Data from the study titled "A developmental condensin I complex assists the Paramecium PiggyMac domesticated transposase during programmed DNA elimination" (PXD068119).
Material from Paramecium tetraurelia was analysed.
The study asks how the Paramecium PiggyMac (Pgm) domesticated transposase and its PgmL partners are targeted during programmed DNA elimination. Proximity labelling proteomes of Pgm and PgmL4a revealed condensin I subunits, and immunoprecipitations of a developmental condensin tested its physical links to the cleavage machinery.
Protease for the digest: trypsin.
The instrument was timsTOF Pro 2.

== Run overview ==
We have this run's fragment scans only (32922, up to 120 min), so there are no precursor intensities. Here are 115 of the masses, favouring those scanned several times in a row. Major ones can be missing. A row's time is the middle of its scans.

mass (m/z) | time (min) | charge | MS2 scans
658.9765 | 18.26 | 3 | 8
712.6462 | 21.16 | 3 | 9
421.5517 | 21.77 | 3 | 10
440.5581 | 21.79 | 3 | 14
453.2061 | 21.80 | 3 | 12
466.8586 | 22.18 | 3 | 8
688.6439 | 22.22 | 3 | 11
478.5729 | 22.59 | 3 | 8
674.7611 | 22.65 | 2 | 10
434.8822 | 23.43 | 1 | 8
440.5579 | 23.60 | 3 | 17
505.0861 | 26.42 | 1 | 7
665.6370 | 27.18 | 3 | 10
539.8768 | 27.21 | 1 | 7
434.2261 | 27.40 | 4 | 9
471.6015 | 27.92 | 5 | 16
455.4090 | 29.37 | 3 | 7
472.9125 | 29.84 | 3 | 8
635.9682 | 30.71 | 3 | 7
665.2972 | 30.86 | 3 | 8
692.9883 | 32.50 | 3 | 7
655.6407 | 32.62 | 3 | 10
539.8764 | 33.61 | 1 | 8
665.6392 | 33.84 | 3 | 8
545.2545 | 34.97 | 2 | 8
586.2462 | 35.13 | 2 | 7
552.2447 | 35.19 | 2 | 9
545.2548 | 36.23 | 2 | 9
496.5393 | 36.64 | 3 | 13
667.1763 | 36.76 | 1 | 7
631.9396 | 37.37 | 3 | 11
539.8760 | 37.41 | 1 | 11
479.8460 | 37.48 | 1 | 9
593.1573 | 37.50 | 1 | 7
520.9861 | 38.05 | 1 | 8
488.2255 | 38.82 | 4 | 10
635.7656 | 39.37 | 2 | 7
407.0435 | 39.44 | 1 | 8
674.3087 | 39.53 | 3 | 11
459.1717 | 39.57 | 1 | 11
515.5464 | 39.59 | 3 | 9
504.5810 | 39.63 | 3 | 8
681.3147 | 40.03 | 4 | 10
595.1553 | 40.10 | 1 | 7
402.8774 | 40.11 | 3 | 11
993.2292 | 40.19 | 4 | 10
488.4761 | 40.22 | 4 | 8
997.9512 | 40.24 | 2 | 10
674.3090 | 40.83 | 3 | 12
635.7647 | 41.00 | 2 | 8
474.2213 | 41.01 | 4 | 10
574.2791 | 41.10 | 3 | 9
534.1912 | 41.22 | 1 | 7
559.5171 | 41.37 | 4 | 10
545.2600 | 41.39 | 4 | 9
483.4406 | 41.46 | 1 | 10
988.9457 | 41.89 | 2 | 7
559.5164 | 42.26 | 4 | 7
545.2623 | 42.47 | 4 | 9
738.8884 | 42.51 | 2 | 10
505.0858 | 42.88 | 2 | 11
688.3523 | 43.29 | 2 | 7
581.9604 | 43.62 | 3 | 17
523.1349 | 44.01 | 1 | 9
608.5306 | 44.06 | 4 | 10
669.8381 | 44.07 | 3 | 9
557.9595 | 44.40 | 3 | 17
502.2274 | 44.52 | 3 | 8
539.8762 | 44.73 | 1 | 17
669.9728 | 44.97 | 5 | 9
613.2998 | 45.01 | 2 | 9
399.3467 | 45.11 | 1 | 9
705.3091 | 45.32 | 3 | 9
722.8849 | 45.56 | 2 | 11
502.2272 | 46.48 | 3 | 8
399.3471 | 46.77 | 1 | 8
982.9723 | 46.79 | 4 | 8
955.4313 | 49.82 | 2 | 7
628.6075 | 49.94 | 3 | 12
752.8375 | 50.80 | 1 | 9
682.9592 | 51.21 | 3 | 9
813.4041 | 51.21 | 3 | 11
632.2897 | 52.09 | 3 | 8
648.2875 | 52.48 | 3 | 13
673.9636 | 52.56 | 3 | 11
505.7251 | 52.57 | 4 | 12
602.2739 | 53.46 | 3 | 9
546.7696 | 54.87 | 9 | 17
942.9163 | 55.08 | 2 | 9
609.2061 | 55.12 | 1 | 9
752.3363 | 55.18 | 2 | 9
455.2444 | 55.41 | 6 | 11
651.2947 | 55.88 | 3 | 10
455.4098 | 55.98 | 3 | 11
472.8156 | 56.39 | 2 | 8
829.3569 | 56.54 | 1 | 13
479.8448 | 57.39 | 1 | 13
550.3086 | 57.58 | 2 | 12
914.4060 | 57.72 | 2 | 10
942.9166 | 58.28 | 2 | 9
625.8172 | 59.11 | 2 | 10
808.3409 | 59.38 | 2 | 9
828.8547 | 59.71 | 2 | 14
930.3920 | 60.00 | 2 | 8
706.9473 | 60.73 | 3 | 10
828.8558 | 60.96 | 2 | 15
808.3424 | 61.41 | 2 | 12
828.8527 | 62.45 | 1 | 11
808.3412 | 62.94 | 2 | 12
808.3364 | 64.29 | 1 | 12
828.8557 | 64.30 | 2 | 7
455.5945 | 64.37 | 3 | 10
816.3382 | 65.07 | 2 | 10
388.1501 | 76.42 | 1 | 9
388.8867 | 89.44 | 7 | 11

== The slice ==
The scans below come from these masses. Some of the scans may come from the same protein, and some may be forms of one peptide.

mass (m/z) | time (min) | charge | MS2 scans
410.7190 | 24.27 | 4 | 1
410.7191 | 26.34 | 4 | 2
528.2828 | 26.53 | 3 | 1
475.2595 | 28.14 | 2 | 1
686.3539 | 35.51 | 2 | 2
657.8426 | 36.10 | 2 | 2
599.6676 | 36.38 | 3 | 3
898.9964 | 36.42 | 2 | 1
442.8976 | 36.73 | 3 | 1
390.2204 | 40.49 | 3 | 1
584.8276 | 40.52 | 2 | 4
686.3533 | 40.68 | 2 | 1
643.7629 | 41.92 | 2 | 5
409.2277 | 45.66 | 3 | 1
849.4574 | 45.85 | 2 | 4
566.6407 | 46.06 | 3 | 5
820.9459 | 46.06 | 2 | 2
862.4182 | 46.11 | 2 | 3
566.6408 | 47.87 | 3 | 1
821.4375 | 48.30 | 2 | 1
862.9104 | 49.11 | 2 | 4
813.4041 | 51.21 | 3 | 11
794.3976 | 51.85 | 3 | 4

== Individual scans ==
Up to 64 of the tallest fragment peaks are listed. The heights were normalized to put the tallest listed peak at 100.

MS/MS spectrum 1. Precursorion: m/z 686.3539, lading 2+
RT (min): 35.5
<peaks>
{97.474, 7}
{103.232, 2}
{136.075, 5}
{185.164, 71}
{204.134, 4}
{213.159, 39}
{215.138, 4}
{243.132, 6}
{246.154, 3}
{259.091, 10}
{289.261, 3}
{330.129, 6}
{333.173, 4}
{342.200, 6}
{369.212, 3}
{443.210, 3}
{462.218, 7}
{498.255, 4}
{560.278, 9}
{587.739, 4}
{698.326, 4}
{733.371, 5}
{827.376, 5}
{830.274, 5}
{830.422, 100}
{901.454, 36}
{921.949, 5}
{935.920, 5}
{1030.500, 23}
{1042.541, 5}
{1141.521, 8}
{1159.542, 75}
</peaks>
Annotation: 830.422 -> y7; 1159.542 -> y10; 185.164 -> a2; 213.159 -> b2; 901.454 -> y8; 1030.500 -> y9; 259.091 -> EE internal; 1141.521 -> y10-H2O; 462.218 -> y3; 330.129 -> EEA internal; 342.200 -> b3; 243.132 -> IE internal; 733.371 -> y6; 333.173 -> y2; 215.138 -> IE-CO internal; 498.255 -> PSALE internal; 443.210 -> IEEA internal; 369.212 -> PSAL internal
Shortlist:
- VIEEAPSALEE[Carbamidomethyl]K 60%
- VIEEAPSALEEK[Carbamidomethyl] 10%
- VIEEAPSALE[Carbamidomethyl]EK 5%
From: Uncharacterized protein (GSPATT00001876001, A0D718), if the peptide is right

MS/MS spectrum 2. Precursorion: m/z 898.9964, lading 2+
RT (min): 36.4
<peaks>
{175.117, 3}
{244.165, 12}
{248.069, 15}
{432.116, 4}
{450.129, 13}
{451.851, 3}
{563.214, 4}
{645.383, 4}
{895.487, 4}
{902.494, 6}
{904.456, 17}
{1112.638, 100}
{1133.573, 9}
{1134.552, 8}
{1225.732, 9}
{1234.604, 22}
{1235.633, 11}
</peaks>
Annotation: 1112.638 -> y9; 1235.633 -> b12-H2O; 1225.732 -> y10; 902.494 -> y7; 895.487 -> b9; 175.117 -> y1
Shortlist:
- VASGEQLPLTQEQIKR 90%
From: Uncharacterized protein (GSPATT00001876001, A0D718)
Apparently also in the isolation window: SC[Carbamidomethyl]SDITTQAQC[Carbamidomethyl]TSLPK [z=2] - 244.165 -> y2; 248.069 -> b2; 450.129 -> b4; 563.214 -> b5; 904.456 -> y8; 1234.604 -> y11

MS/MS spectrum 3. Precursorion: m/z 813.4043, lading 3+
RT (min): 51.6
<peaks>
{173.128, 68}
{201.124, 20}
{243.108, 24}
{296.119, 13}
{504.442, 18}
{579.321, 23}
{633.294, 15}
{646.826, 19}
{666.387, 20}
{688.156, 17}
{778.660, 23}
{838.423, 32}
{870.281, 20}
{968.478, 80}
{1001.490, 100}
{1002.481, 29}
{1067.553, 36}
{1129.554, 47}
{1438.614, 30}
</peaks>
Annotation: 1001.490 -> y8; 968.478 -> b8; 173.128 -> a2; 1129.554 -> y9; 1067.553 -> b9; 838.423 -> y7; 243.108 -> NQ internal; 579.321 -> b5; 666.387 -> y6; 201.124 -> b2; 646.826 -> b11-NH3^2+
Shortlist:
- TVLQHPEYVNQQYD[Carbamidomethyl]TSFIAK 40%
From: Uncharacterized protein (GSPATT00001876001, A0D718), if the peptide is right

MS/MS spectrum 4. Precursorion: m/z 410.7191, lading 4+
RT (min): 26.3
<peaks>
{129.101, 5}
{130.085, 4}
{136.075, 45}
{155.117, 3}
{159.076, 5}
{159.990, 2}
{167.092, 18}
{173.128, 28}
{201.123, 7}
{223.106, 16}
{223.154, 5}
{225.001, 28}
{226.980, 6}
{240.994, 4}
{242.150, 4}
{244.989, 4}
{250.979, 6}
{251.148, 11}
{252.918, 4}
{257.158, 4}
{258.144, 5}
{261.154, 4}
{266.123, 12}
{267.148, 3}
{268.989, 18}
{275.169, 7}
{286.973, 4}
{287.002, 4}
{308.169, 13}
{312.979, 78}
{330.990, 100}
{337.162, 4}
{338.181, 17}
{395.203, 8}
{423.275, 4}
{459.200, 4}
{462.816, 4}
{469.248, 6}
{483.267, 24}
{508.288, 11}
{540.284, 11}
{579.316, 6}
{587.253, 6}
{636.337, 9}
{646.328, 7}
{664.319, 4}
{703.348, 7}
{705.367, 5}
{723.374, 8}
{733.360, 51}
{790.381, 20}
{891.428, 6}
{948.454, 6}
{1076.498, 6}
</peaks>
Annotation: 136.075 -> immonium Y; 173.128 -> a2; 790.381 -> y6; 338.181 -> SLH internal; 540.284 -> y4; 201.123 -> b2; 275.169 -> y2; 703.348 -> y5; 469.248 -> y3; 948.454 -> y8; 1076.498 -> y9; 258.144 -> y2-NH3; 129.101 -> y1-H2O; 257.158 -> y2-H2O; 130.085 -> y1-NH3
Shortlist:
- LSLHIQSASYAH[Carbamidomethyl]QK 50%
- LSLH[Carbamidomethyl]IQSASYAHQK 25%
From: Uncharacterized protein (GSPATT00001876001, A0D718), if the peptide is right

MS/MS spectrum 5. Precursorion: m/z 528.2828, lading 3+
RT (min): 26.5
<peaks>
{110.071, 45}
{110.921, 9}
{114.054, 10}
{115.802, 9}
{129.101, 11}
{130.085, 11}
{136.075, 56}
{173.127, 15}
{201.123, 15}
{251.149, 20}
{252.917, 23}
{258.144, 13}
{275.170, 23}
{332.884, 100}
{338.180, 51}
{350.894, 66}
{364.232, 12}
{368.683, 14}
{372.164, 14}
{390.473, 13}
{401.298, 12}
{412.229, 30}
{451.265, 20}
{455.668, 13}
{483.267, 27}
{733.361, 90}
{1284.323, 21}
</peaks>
Annotation: 733.361 -> y6; 136.075 -> immonium Y; 338.180 -> SLH internal; 110.071 -> immonium H; 412.229 -> y3; 483.267 -> y4; 275.170 -> y2; 251.149 -> LH internal; 451.265 -> b4; 173.127 -> a2; 201.123 -> b2; 372.164 -> YAH internal; 258.144 -> y2-NH3; 364.232 -> LHI internal; 129.101 -> y1-H2O; 130.085 -> y1-NH3
Shortlist:
- LSLHIQSASYAHQK 90%
From: Uncharacterized protein (GSPATT00001876001, A0D718)

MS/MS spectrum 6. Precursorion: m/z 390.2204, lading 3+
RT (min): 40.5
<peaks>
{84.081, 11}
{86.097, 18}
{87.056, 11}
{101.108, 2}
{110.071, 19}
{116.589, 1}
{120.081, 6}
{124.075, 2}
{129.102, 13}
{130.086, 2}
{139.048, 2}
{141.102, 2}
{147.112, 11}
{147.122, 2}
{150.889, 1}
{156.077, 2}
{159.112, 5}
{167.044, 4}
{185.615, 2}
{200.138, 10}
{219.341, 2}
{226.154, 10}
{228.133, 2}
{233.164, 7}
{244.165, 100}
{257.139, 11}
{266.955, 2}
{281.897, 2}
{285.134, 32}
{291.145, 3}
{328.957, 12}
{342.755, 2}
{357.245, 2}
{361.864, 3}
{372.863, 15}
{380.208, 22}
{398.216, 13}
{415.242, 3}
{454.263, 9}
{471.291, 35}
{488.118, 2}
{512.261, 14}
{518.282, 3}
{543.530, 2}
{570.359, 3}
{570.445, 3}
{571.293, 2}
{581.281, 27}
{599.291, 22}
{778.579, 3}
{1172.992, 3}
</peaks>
Annotation: 244.165 -> y2; 471.291 -> y4; 285.134 -> b2; 581.281 -> b5-H2O; 380.208 -> b3-H2O; 599.291 -> b5; 110.071 -> immonium H; 86.097 -> immonium L/I; 512.261 -> b4; 398.216 -> b3; 129.102 -> y1-H2O; 257.139 -> a2; 147.112 -> y1; 87.056 -> immonium N; 84.081 -> immonium K-NH3; 226.154 -> y2-H2O; 200.138 -> LN-CO internal; 454.263 -> y4-NH3; 120.081 -> immonium F; 570.359 -> y5; 291.145 -> b5-H2O^2+; 101.108 -> immonium K; 228.133 -> LN internal; 130.086 -> y1-NH3; 357.245 -> y3; 571.293 -> a5
Shortlist:
- HFLNSVNLPK 99%
From: Uncharacterized protein (GSPATT00001876001, A0D718)

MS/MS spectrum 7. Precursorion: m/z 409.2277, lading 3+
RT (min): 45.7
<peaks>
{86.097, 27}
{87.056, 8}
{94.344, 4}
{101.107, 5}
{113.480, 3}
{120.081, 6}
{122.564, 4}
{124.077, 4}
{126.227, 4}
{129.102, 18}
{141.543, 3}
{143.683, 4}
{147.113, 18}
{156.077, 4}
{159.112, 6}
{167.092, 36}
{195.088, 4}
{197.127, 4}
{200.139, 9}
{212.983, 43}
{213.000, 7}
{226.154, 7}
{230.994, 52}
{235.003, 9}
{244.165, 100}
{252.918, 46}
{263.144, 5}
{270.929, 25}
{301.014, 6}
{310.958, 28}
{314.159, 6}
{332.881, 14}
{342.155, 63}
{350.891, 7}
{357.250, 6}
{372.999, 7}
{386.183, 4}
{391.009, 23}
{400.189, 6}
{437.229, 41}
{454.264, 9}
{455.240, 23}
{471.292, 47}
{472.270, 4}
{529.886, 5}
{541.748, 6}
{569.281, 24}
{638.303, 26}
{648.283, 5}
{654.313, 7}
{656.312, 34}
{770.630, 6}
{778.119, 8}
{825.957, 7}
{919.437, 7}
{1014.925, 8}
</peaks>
Relative to scan 6, this peptide measures about 57.02 Da heavier. The peaks in common include that scan's y1, y2, y3 and y4. Moved by the same mass: that scan's b2 to 342.155, b3 to 455.240, b4 to 569.281, b5 to 656.312.
Annotation: 244.165 -> y2; 342.155 -> b2; 471.292 -> y4; 437.229 -> b3-H2O; 167.092 -> a1; 656.312 -> b5; 86.097 -> immonium L/I; 638.303 -> b5-H2O; 569.281 -> b4; 455.240 -> b3; 129.102 -> y1-H2O; 147.113 -> y1; 454.264 -> y4-NH3; 87.056 -> immonium N; 226.154 -> y2-H2O; 314.159 -> a2; 357.250 -> y3; 120.081 -> immonium F; 101.107 -> immonium K
Shortlist:
- H[Carbamidomethyl]FLNSVNLPK 70%
- [Carbamidomethyl]-HFLNSVNLPK 15%
From: Uncharacterized protein (GSPATT00001876001, A0D718)

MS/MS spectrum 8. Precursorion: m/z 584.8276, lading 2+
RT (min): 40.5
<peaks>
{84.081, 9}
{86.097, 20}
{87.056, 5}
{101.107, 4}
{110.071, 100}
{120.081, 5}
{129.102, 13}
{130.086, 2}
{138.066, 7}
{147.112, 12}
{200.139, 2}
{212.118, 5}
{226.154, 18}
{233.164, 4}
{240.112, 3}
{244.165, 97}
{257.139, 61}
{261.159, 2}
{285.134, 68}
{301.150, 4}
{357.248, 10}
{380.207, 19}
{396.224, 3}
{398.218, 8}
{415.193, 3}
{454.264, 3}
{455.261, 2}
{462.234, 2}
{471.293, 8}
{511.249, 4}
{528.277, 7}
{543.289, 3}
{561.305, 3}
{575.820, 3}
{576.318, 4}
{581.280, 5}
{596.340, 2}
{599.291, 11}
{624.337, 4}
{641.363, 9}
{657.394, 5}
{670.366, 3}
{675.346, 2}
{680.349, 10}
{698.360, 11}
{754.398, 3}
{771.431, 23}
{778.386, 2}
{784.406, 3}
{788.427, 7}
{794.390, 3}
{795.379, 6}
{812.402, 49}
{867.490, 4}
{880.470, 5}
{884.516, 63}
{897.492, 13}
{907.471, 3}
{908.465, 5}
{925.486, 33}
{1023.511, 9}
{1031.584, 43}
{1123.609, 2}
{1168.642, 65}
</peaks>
The same neutral mass as scan 6, at another charge and at about the same time. Recurring here: scan 6's b2, b3, b5, y1, y2, y3 and y4.
Annotation: 110.071 -> immonium H; 244.165 -> y2; 285.134 -> b2; 1168.642 -> precursor; 884.516 -> y8; 257.139 -> a2; 812.402 -> b7; 1031.584 -> y9; 925.486 -> b8; 771.431 -> y7; 86.097 -> immonium L/I; 380.207 -> b3-H2O; 226.154 -> y2-H2O; 897.492 -> a8; 129.102 -> y1-H2O; 147.112 -> y1; 599.291 -> b5; 698.360 -> b6; 680.349 -> b6-H2O; 357.248 -> y3; 84.081 -> immonium K-NH3; 398.218 -> b3; 471.293 -> y4; 795.379 -> b7-NH3; 908.465 -> b8-NH3; 657.394 -> y6; 581.280 -> b5-H2O; 120.081 -> immonium F; 87.056 -> immonium N; 301.150 -> NSV internal; 867.490 -> y8-NH3; 101.107 -> immonium K; 233.164 -> FL-CO internal; 794.390 -> b7-H2O; 784.406 -> a7; 907.471 -> b8-H2O; 454.264 -> y4-NH3; 670.366 -> a6; 415.193 -> NSVN internal; 575.820 -> precursor-H2O^2+; 130.086 -> y1-NH3; 462.234 -> FLNS internal; 261.159 -> FL internal
Shortlist:
- HFLNSVNLPK 99%
From: Uncharacterized protein (GSPATT00001876001, A0D718)

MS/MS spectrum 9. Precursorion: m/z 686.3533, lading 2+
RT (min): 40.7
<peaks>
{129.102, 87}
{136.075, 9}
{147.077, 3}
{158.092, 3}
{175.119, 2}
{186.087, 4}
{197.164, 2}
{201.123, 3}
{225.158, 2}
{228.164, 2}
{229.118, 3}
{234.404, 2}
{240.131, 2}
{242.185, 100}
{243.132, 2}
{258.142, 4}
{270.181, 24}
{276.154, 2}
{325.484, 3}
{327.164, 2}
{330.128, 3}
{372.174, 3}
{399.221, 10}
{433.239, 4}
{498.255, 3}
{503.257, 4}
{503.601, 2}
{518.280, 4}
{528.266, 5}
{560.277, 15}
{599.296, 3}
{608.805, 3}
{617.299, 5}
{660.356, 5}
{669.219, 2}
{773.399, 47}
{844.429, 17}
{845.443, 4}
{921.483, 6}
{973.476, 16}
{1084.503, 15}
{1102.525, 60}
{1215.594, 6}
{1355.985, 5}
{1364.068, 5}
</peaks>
Annotation: 242.185 -> a2; 129.102 -> a1; 1102.525 -> y10; 773.399 -> y7; 270.181 -> b2; 844.429 -> y8; 973.476 -> y9; 1084.503 -> y10-H2O; 399.221 -> b3; 1215.594 -> y11; 528.266 -> b4; 258.142 -> y2-H2O; 518.280 -> y4; 330.128 -> EEA internal; 498.255 -> PSALE internal; 599.296 -> b5; 372.174 -> IEE internal; 243.132 -> IE internal; 327.164 -> APSA internal; 276.154 -> y2
Shortlist:
- [Carbamidomethyl]-VIEEAPSALEEK 75%
From: Uncharacterized protein (GSPATT00001876001, A0D718), if the peptide is right

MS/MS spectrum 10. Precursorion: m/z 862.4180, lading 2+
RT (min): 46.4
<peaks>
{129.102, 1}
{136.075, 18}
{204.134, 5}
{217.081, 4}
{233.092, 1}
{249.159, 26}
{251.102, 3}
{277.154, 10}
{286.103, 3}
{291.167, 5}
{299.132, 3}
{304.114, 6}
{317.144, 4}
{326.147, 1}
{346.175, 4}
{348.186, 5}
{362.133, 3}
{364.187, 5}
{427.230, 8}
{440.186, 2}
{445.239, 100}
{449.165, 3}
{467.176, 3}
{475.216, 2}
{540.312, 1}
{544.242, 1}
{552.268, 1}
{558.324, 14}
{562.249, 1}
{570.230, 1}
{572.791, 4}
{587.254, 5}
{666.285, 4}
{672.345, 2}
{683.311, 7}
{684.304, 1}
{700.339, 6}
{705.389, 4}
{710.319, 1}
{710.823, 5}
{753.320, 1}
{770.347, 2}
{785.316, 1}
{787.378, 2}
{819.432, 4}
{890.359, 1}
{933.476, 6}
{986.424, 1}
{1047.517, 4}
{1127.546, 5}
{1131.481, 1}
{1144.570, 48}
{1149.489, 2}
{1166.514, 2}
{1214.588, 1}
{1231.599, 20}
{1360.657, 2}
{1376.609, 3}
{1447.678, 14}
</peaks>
Annotation: 445.239 -> y5; 1144.570 -> y11; 249.159 -> a2; 1231.599 -> y12; 136.075 -> immonium Y; 1447.678 -> y14; 558.324 -> y6; 277.154 -> b2; 427.230 -> y5-H2O; 700.339 -> PNNNFL internal; 304.114 -> SES internal; 933.476 -> y9; 204.134 -> y2; 1127.546 -> y11-NH3; 348.186 -> y4; 587.254 -> PNNNF internal; 291.167 -> y3; 364.187 -> b3; 819.432 -> y8; 572.791 -> y11^2+; 1047.517 -> y10; 705.389 -> y7; 217.081 -> SE internal; 346.175 -> b3-H2O; 286.103 -> SES-H2O internal; 251.102 -> YS internal; 299.132 -> SPN internal; 467.176 -> YSES internal; 440.186 -> PNNN internal; 1360.657 -> y13; 1166.514 -> b10; 1149.489 -> b10-NH3; 475.216 -> b4-H2O; 1214.588 -> y12-NH3; 129.102 -> y1-H2O; 233.092 -> YS-H2O internal; 326.147 -> PNN internal; 562.249 -> b5-H2O; 540.312 -> y6-H2O
Shortlist:
- IYSESPNNNFLPGSGK 99%
From: Uncharacterized protein (GSPATT00001876001, A0D718)

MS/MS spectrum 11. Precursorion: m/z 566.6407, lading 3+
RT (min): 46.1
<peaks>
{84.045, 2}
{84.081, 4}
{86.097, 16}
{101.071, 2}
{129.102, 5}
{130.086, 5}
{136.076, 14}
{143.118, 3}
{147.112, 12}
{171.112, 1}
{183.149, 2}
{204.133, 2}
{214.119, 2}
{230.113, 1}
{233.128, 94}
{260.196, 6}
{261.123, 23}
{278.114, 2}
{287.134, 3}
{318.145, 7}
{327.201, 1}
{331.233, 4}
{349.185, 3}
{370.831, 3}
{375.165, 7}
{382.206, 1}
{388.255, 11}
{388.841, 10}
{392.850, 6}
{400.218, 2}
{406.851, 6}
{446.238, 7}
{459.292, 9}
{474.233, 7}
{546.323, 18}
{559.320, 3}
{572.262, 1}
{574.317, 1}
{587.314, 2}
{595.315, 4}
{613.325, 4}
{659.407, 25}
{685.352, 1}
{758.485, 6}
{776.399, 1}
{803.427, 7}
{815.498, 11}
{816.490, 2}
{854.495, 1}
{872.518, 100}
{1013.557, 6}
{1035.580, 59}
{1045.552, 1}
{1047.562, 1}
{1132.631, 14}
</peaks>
Annotation: 86.097 -> immonium L/I; 147.112 -> y1; 388.255 -> y3; 803.427 -> y6; 260.196 -> y2; 1013.557 -> y8; 129.102 -> y1-H2O; 130.086 -> y1-NH3; 84.081 -> immonium K-NH3; 143.118 -> a2; 84.045 -> immonium E-H2O; 101.071 -> immonium Q; 572.262 -> b6; 574.317 -> y4; 685.352 -> b7; 171.112 -> b2
Shortlist:
- VASGEQLPLTQE[Carbamidomethyl]QIK 40%
From: Uncharacterized protein (GSPATT00001876001, A0D718), if the peptide is right

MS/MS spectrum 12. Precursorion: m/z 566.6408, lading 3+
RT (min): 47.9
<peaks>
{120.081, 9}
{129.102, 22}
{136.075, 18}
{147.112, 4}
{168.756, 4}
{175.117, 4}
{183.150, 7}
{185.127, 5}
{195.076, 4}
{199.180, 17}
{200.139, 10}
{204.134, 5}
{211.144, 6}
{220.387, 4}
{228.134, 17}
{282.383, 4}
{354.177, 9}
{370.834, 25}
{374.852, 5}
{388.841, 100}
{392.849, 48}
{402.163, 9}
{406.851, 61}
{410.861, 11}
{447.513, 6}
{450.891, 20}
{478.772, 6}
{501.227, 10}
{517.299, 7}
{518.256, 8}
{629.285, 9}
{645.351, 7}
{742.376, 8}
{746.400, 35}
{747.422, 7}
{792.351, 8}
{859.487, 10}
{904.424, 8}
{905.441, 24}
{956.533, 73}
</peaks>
Annotation: 956.533 -> y8; 746.400 -> y6; 129.102 -> a1; 228.134 -> b2; 859.487 -> y7; 200.139 -> a2; 501.227 -> b5; 402.163 -> SGEQ internal; 629.285 -> b6; 354.177 -> b4-H2O; 742.376 -> b7; 645.351 -> y5; 517.299 -> y4; 478.772 -> y8^2+; 147.112 -> y1
Shortlist:
- [Carbamidomethyl]-VASGEQLPLTQEQIK 70%
From: Uncharacterized protein (GSPATT00001876001, A0D718), if the peptide is right

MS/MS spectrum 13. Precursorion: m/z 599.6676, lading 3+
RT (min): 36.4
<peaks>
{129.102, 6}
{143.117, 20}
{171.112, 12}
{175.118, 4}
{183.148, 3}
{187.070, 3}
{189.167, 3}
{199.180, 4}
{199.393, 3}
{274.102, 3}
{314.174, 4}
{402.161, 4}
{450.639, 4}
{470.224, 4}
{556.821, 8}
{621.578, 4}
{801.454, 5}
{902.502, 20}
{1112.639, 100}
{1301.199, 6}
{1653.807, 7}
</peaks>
The same neutral mass as scan 2, in a different charge state and at about the same time. Shared peaks include scan 2's y1, y7 and y9.
Annotation: 1112.639 -> y9; 143.117 -> a2; 902.502 -> y7; 171.112 -> b2; 556.821 -> y9^2+; 801.454 -> y6; 402.161 -> SGEQ internal; 175.118 -> y1; 187.070 -> GE internal; 274.102 -> SGE internal
Shortlist:
- VASGEQLPLTQEQIKR 90%
From: Uncharacterized protein (GSPATT00001876001, A0D718)

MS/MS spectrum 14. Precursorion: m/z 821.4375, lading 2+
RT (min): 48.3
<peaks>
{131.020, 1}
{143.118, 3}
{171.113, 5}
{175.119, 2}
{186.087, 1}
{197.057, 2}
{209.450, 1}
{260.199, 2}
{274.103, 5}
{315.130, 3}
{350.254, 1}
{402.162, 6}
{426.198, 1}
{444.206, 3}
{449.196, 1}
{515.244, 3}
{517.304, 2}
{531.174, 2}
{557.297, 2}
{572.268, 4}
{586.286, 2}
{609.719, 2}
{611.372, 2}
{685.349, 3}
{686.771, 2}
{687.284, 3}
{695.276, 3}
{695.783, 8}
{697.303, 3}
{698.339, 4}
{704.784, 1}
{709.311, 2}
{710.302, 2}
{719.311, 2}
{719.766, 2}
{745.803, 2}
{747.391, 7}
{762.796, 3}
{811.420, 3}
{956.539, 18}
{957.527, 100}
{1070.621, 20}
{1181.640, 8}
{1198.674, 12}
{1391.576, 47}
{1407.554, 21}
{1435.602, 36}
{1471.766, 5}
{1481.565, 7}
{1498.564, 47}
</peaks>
Relative to scan 2, the neutral mass is about 155.12 Da lighter. Moved by the same mass: scan 2's y7 to 747.391 (y6 here), y9 to 957.527 (y8 here), y10 to 1070.621 (y9 here).
Annotation: 957.527 -> y8; 1070.621 -> y9; 1198.674 -> y10; 1181.640 -> y10-NH3; 747.391 -> y6; 402.162 -> SGEQ internal; 171.113 -> b2; 274.103 -> SGE internal; 1471.766 -> y13; 698.339 -> PLTQ[Deamidated]EQ internal; 572.268 -> b6; 315.130 -> GEQ internal; 685.349 -> b7; 444.206 -> b5; 143.118 -> a2; 517.304 -> y4; 260.199 -> y2; 426.198 -> b5-H2O
Shortlist:
- VASGEQLPLTQ[Deamidated]EQIK 90%
- VASGEQLPLTQEQ[Deamidated]IK 10%
From: Uncharacterized protein (GSPATT00001876001, A0D718)

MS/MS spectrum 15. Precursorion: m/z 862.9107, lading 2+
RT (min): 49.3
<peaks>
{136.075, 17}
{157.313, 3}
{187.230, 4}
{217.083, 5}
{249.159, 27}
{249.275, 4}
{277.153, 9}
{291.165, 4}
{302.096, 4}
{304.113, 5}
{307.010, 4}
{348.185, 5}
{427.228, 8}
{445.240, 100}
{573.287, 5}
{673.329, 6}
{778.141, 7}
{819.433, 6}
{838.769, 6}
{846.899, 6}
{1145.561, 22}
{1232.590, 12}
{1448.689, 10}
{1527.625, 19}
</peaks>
Relative to scan 10, this peptide measures about 0.99 Da heavier. Shared peaks include that scan's b2, y3, y4, y5 and y8. Moved by the same mass, divided by the ion's charge: scan 10's y11 to 1145.561, y11^2+ to 573.287, y12 to 1232.590, y14 to 1448.689.
Annotation: 445.240 -> y5; 249.159 -> a2; 1145.561 -> y11; 136.075 -> immonium Y; 1232.590 -> y12; 1448.689 -> y14; 277.153 -> b2; 427.228 -> y5-H2O; 819.433 -> y8; 348.185 -> y4; 573.287 -> y11^2+; 217.083 -> SE internal; 304.113 -> SES internal; 291.165 -> y3
Shortlist:
- IYSESPNN[Deamidated]NFLPGSGK 60%
- IYSESPN[Deamidated]NNFLPGSGK 25%
From: Uncharacterized protein (GSPATT00001876001, A0D718)

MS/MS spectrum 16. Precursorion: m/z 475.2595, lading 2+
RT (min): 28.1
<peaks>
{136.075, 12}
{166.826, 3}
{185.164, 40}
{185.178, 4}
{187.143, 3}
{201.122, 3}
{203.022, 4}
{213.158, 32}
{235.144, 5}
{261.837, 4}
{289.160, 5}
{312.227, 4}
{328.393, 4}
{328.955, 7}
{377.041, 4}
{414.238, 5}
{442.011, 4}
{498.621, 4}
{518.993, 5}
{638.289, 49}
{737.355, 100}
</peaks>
Annotation: 737.355 -> y6; 638.289 -> y5; 185.164 -> a2; 213.158 -> b2; 136.075 -> immonium Y; 289.160 -> y2; 312.227 -> b3
Shortlist:
- LVVYGENR 90%
From: Uncharacterized protein (GSPATT00001876001, A0D718)

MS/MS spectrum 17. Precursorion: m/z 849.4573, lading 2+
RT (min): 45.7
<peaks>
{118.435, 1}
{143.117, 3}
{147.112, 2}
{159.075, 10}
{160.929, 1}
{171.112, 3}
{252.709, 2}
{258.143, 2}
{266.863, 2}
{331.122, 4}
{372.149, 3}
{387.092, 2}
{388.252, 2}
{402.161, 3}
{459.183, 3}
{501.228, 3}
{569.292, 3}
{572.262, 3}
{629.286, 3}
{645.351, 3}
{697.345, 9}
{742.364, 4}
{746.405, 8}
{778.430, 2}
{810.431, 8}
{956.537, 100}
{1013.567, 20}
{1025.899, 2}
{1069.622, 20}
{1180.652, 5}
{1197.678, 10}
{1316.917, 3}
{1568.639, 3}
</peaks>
Annotation: 956.537 -> y8; 1069.622 -> y9; 159.075 -> AS internal; 1197.678 -> y10; 697.345 -> PLTQEQ internal; 746.405 -> y6; 1180.652 -> y10-NH3; 331.122 -> SGE[Carbamidomethyl] internal; 742.364 -> b7; 629.286 -> b6; 402.161 -> ASGE[Carbamidomethyl] internal; 372.149 -> GE[Carbamidomethyl]Q internal; 501.228 -> b5; 645.351 -> y5; 143.117 -> a2; 171.112 -> b2; 459.183 -> SGE[Carbamidomethyl]Q internal; 569.292 -> PLTQE internal; 388.252 -> y3; 258.143 -> b3; 147.112 -> y1
Shortlist:
- VASGE[Carbamidomethyl]QLPLTQEQIK 70%
From: Uncharacterized protein (GSPATT00001876001, A0D718), if the peptide is right

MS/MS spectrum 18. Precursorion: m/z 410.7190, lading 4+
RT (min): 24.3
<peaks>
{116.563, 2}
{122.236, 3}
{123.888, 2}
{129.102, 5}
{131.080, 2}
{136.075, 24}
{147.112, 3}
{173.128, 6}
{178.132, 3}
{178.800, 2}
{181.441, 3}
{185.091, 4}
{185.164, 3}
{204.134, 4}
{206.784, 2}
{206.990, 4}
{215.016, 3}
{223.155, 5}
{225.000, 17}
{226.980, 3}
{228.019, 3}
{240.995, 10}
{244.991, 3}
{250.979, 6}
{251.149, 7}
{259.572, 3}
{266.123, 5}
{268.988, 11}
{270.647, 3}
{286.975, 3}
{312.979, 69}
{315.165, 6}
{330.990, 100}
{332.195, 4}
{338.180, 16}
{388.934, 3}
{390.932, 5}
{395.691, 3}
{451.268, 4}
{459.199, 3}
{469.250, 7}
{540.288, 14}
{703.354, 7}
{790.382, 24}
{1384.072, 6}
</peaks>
Annotation: none
Shortlist: unidentified

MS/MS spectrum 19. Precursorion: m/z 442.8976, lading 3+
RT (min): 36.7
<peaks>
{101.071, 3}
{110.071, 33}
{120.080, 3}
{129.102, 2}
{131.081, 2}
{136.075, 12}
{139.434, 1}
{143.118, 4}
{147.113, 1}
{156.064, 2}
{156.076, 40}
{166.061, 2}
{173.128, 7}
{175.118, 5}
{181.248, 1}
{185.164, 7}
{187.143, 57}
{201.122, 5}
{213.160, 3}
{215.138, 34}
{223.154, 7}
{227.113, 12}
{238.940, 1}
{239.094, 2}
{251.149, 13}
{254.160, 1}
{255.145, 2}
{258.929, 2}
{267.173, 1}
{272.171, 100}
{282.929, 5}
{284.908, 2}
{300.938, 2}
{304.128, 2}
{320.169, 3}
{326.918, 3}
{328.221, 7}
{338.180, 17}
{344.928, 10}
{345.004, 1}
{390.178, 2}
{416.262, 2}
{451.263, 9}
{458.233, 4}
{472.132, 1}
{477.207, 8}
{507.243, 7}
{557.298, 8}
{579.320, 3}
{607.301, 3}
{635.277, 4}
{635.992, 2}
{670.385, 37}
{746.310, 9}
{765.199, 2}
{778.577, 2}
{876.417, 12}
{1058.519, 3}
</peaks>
Compared with scan 5, the neutral mass is about 256.16 Da lighter. Recurring here: that scan's b2 and b4. Shifted by that mass: that scan's y3 to 156.076 (y1 here), y4 to 227.113 (y2 here), y6 to 477.207 (y4 here).
Annotation: 156.076 -> y1; 110.071 -> immonium H; 338.180 -> SLH internal; 136.075 -> immonium Y; 227.113 -> y2; 876.417 -> y8; 451.263 -> b4; 746.310 -> y7-NH3; 477.207 -> y4; 173.128 -> a2; 507.243 -> y9^2+; 201.122 -> b2; 635.277 -> y6; 607.301 -> y11^2+; 320.169 -> SLH-H2O internal; 101.071 -> immonium Q; 390.178 -> y3
Shortlist:
- LSLHIQSASYAH 99%
From: Uncharacterized protein (GSPATT00001876001, A0D718)

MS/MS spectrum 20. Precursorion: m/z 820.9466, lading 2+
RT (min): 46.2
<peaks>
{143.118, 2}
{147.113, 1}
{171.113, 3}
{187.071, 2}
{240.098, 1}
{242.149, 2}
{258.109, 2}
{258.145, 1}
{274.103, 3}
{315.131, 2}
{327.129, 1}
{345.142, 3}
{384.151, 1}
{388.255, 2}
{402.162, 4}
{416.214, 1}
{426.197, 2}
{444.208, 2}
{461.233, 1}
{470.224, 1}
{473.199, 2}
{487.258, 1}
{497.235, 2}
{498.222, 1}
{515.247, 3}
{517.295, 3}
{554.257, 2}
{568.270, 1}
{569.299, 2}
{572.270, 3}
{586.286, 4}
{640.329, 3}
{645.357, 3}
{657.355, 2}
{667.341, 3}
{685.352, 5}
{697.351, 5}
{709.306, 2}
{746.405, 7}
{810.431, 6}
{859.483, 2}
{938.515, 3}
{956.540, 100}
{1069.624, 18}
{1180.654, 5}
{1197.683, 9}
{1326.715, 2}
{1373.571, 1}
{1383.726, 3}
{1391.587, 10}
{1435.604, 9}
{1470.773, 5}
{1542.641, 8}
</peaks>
Relative to scan 14, the neutral mass is about 0.98 Da lighter. The peaks in common include that scan's b2, b5, b6, b7 and y4. Moved by the same mass: that scan's y6 to 746.405, y8 to 956.540, y9 to 1069.624, y10 to 1197.683, y13 to 1470.773.
Annotation: 956.540 -> y8; 1069.624 -> y9; 1197.683 -> y10; 746.405 -> y6; 1180.654 -> y10-NH3; 697.351 -> PLTQEQ internal; 685.352 -> b7; 1470.773 -> y13; 402.162 -> SGEQ internal; 517.295 -> y4; 572.270 -> b6; 1383.726 -> y12; 171.113 -> b2; 274.103 -> SGE internal; 345.142 -> ASGE internal; 645.357 -> y5; 667.341 -> b7-H2O; 315.131 -> GEQ internal; 444.208 -> b5; 859.483 -> y7; 554.257 -> b6-H2O; 143.118 -> a2; 388.255 -> y3; 187.071 -> GE internal; 657.355 -> a7; 1326.715 -> y11; 258.109 -> EQ internal; 242.149 -> QL internal; 426.197 -> b5-H2O; 416.214 -> a5; 147.113 -> y1; 258.145 -> b3; 240.098 -> EQ-H2O internal
Shortlist:
- VASGEQLPLTQEQIK 99%
From: Uncharacterized protein (GSPATT00001876001, A0D718)

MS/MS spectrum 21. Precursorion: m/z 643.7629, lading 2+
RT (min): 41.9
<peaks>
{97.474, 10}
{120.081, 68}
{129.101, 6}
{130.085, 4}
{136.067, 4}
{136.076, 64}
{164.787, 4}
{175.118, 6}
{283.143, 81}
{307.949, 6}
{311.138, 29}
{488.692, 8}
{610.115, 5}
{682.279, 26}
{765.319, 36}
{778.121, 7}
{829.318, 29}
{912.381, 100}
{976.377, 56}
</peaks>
Annotation: 912.381 -> y7-CH4SO; 283.143 -> a2; 120.081 -> immonium F; 136.076 -> immonium Y; 976.377 -> y7; 765.319 -> y6-CH4SO; 829.318 -> y6; 311.138 -> b2; 682.279 -> y5; 488.692 -> y7^2+; 175.118 -> y1
Shortlist:
- FYFM[Oxidation]EM[Dioxidation]NTR 85%
From: Uncharacterized protein (GSPATT00001876001, A0D718)

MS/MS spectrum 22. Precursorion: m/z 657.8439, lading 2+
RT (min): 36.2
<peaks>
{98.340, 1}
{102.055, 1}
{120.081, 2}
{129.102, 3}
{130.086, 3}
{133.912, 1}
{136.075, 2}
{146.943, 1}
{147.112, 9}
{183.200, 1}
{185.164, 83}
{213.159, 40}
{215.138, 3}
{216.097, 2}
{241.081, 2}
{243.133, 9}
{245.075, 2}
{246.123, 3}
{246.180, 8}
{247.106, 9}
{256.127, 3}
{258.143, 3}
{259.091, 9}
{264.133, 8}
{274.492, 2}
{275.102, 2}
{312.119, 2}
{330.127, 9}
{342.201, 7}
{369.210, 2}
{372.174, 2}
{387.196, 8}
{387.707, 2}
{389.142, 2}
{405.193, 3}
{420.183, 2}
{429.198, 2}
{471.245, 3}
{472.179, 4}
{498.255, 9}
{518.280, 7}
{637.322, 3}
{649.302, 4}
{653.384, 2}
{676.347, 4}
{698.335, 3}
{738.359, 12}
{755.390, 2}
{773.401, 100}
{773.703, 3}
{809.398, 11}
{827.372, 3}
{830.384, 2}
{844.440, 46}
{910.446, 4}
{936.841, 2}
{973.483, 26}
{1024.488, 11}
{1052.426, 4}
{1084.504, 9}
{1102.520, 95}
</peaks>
Annotation: 773.401 -> y7; 1102.520 -> y10; 185.164 -> a2; 844.440 -> y8; 213.159 -> b2; 973.483 -> y9; 498.255 -> PSALE internal; 243.133 -> IE internal; 330.127 -> EEA internal; 147.112 -> y1; 1084.504 -> y10-H2O; 259.091 -> EE internal; 342.201 -> b3; 518.280 -> y4; 676.347 -> y6; 129.102 -> y1-H2O; 215.138 -> IE-CO internal; 471.245 -> b4; 405.193 -> y3; 256.127 -> APS internal; 258.143 -> y2-H2O; 130.086 -> y1-NH3; 372.174 -> IEE internal; 755.390 -> y7-H2O; 241.081 -> EE-H2O internal; 369.210 -> PSAL internal; 312.119 -> EEA-H2O internal; 102.055 -> immonium E
Shortlist:
- VIEEAPSALEEK 99%
From: Uncharacterized protein (GSPATT00001876001, A0D718)
Apparently also in the isolation window: QYNTATFEDVK [z=2] - 246.180 -> y2; 738.359 -> y6; 809.398 -> y7; 910.446 -> y8; 1024.488 -> y9

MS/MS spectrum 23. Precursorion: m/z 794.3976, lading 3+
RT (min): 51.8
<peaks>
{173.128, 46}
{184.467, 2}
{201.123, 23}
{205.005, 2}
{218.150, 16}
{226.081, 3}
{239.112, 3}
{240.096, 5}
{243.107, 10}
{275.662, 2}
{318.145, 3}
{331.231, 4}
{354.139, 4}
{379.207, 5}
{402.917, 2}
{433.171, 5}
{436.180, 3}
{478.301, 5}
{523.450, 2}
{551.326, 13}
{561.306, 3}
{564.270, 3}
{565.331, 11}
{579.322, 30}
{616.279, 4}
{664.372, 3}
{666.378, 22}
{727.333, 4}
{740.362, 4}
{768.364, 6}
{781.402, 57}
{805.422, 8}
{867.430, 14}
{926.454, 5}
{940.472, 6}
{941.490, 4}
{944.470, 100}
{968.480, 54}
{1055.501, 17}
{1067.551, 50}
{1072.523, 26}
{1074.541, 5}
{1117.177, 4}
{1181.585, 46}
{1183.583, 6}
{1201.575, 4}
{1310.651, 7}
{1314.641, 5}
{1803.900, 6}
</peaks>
Annotation: 944.470 -> y8; 781.402 -> y7; 968.480 -> b8; 1067.551 -> b9; 1181.585 -> b10; 173.128 -> a2; 579.322 -> b5; 1072.523 -> y9; 201.123 -> b2; 666.378 -> y6; 1055.501 -> y9-NH3; 218.150 -> y2; 551.326 -> a5; 565.331 -> y5; 243.107 -> NQ internal; 805.422 -> b7; 379.207 -> LQH internal; 1314.641 -> y11; 926.454 -> y8-H2O; 478.301 -> y4; 331.231 -> y3; 561.306 -> b5-H2O
Shortlist:
- TVLQHPEYVNQQYDTSFIAK 99%
From: Uncharacterized protein (GSPATT00001876001, A0D718)

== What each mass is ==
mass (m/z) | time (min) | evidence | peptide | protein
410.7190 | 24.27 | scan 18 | unknown | -
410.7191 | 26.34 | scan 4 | LSLHIQSASYAH[Carbamidomethyl]QK (only a guess) | Uncharacterized protein (A0D718), if the peptide is right
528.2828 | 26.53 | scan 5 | LSLHIQSASYAHQK | Uncharacterized protein (A0D718)
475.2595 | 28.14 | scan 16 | LVVYGENR | Uncharacterized protein (A0D718)
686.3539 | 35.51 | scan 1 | VIEEAPSALEE[Carbamidomethyl]K (uncertain) | Uncharacterized protein (A0D718), if the peptide is right
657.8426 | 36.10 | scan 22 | VIEEAPSALEEK | Uncharacterized protein (A0D718)
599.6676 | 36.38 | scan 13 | VASGEQLPLTQEQIKR | Uncharacterized protein (A0D718)
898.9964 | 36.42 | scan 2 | VASGEQLPLTQEQIKR | Uncharacterized protein (A0D718)
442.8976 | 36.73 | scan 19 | LSLHIQSASYAH | Uncharacterized protein (A0D718)
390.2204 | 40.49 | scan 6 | HFLNSVNLPK | Uncharacterized protein (A0D718)
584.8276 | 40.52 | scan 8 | HFLNSVNLPK | Uncharacterized protein (A0D718)
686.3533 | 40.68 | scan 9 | [Carbamidomethyl]-VIEEAPSALEEK (uncertain) | Uncharacterized protein (A0D718), if the peptide is right
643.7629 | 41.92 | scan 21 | FYFM[Oxidation]EM[Dioxidation]NTR | Uncharacterized protein (A0D718)
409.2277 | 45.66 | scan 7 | H[Carbamidomethyl]FLNSVNLPK (site uncertain) | Uncharacterized protein (A0D718)
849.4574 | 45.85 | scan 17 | VASGE[Carbamidomethyl]QLPLTQEQIK (uncertain) | Uncharacterized protein (A0D718), if the peptide is right
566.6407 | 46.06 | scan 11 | VASGEQLPLTQE[Carbamidomethyl]QIK (only a guess) | Uncharacterized protein (A0D718), if the peptide is right
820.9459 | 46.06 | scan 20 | VASGEQLPLTQEQIK | Uncharacterized protein (A0D718)
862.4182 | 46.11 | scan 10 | IYSESPNNNFLPGSGK | Uncharacterized protein (A0D718)
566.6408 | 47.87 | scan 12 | [Carbamidomethyl]-VASGEQLPLTQEQIK (uncertain) | Uncharacterized protein (A0D718), if the peptide is right
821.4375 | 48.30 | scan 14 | VASGEQLPLTQ[Deamidated]EQIK (site uncertain) | Uncharacterized protein (A0D718)
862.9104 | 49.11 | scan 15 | IYSESPNN[Deamidated]NFLPGSGK (site uncertain) | Uncharacterized protein (A0D718)
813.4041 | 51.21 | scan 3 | TVLQHPEYVNQQYD[Carbamidomethyl]TSFIAK (only a guess) | Uncharacterized protein (A0D718), if the peptide is right
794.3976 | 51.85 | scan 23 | TVLQHPEYVNQQYDTSFIAK | Uncharacterized protein (A0D718)

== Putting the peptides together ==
- Scans 2, 5, 6, 7, 8, 10, 13, 14, 15, 16, 19, 20, 21, 22 and 23: 10 peptides of Uncharacterized protein (GSPATT00001876001, A0D718). These scans cover residues 240-251, 286-294, 317-332, 341-356, 392-399, 427-446, 471-480 and 495-508 of its 665 residues. Scans 1, 3, 4, 9, 11, 12 and 17 may belong here too.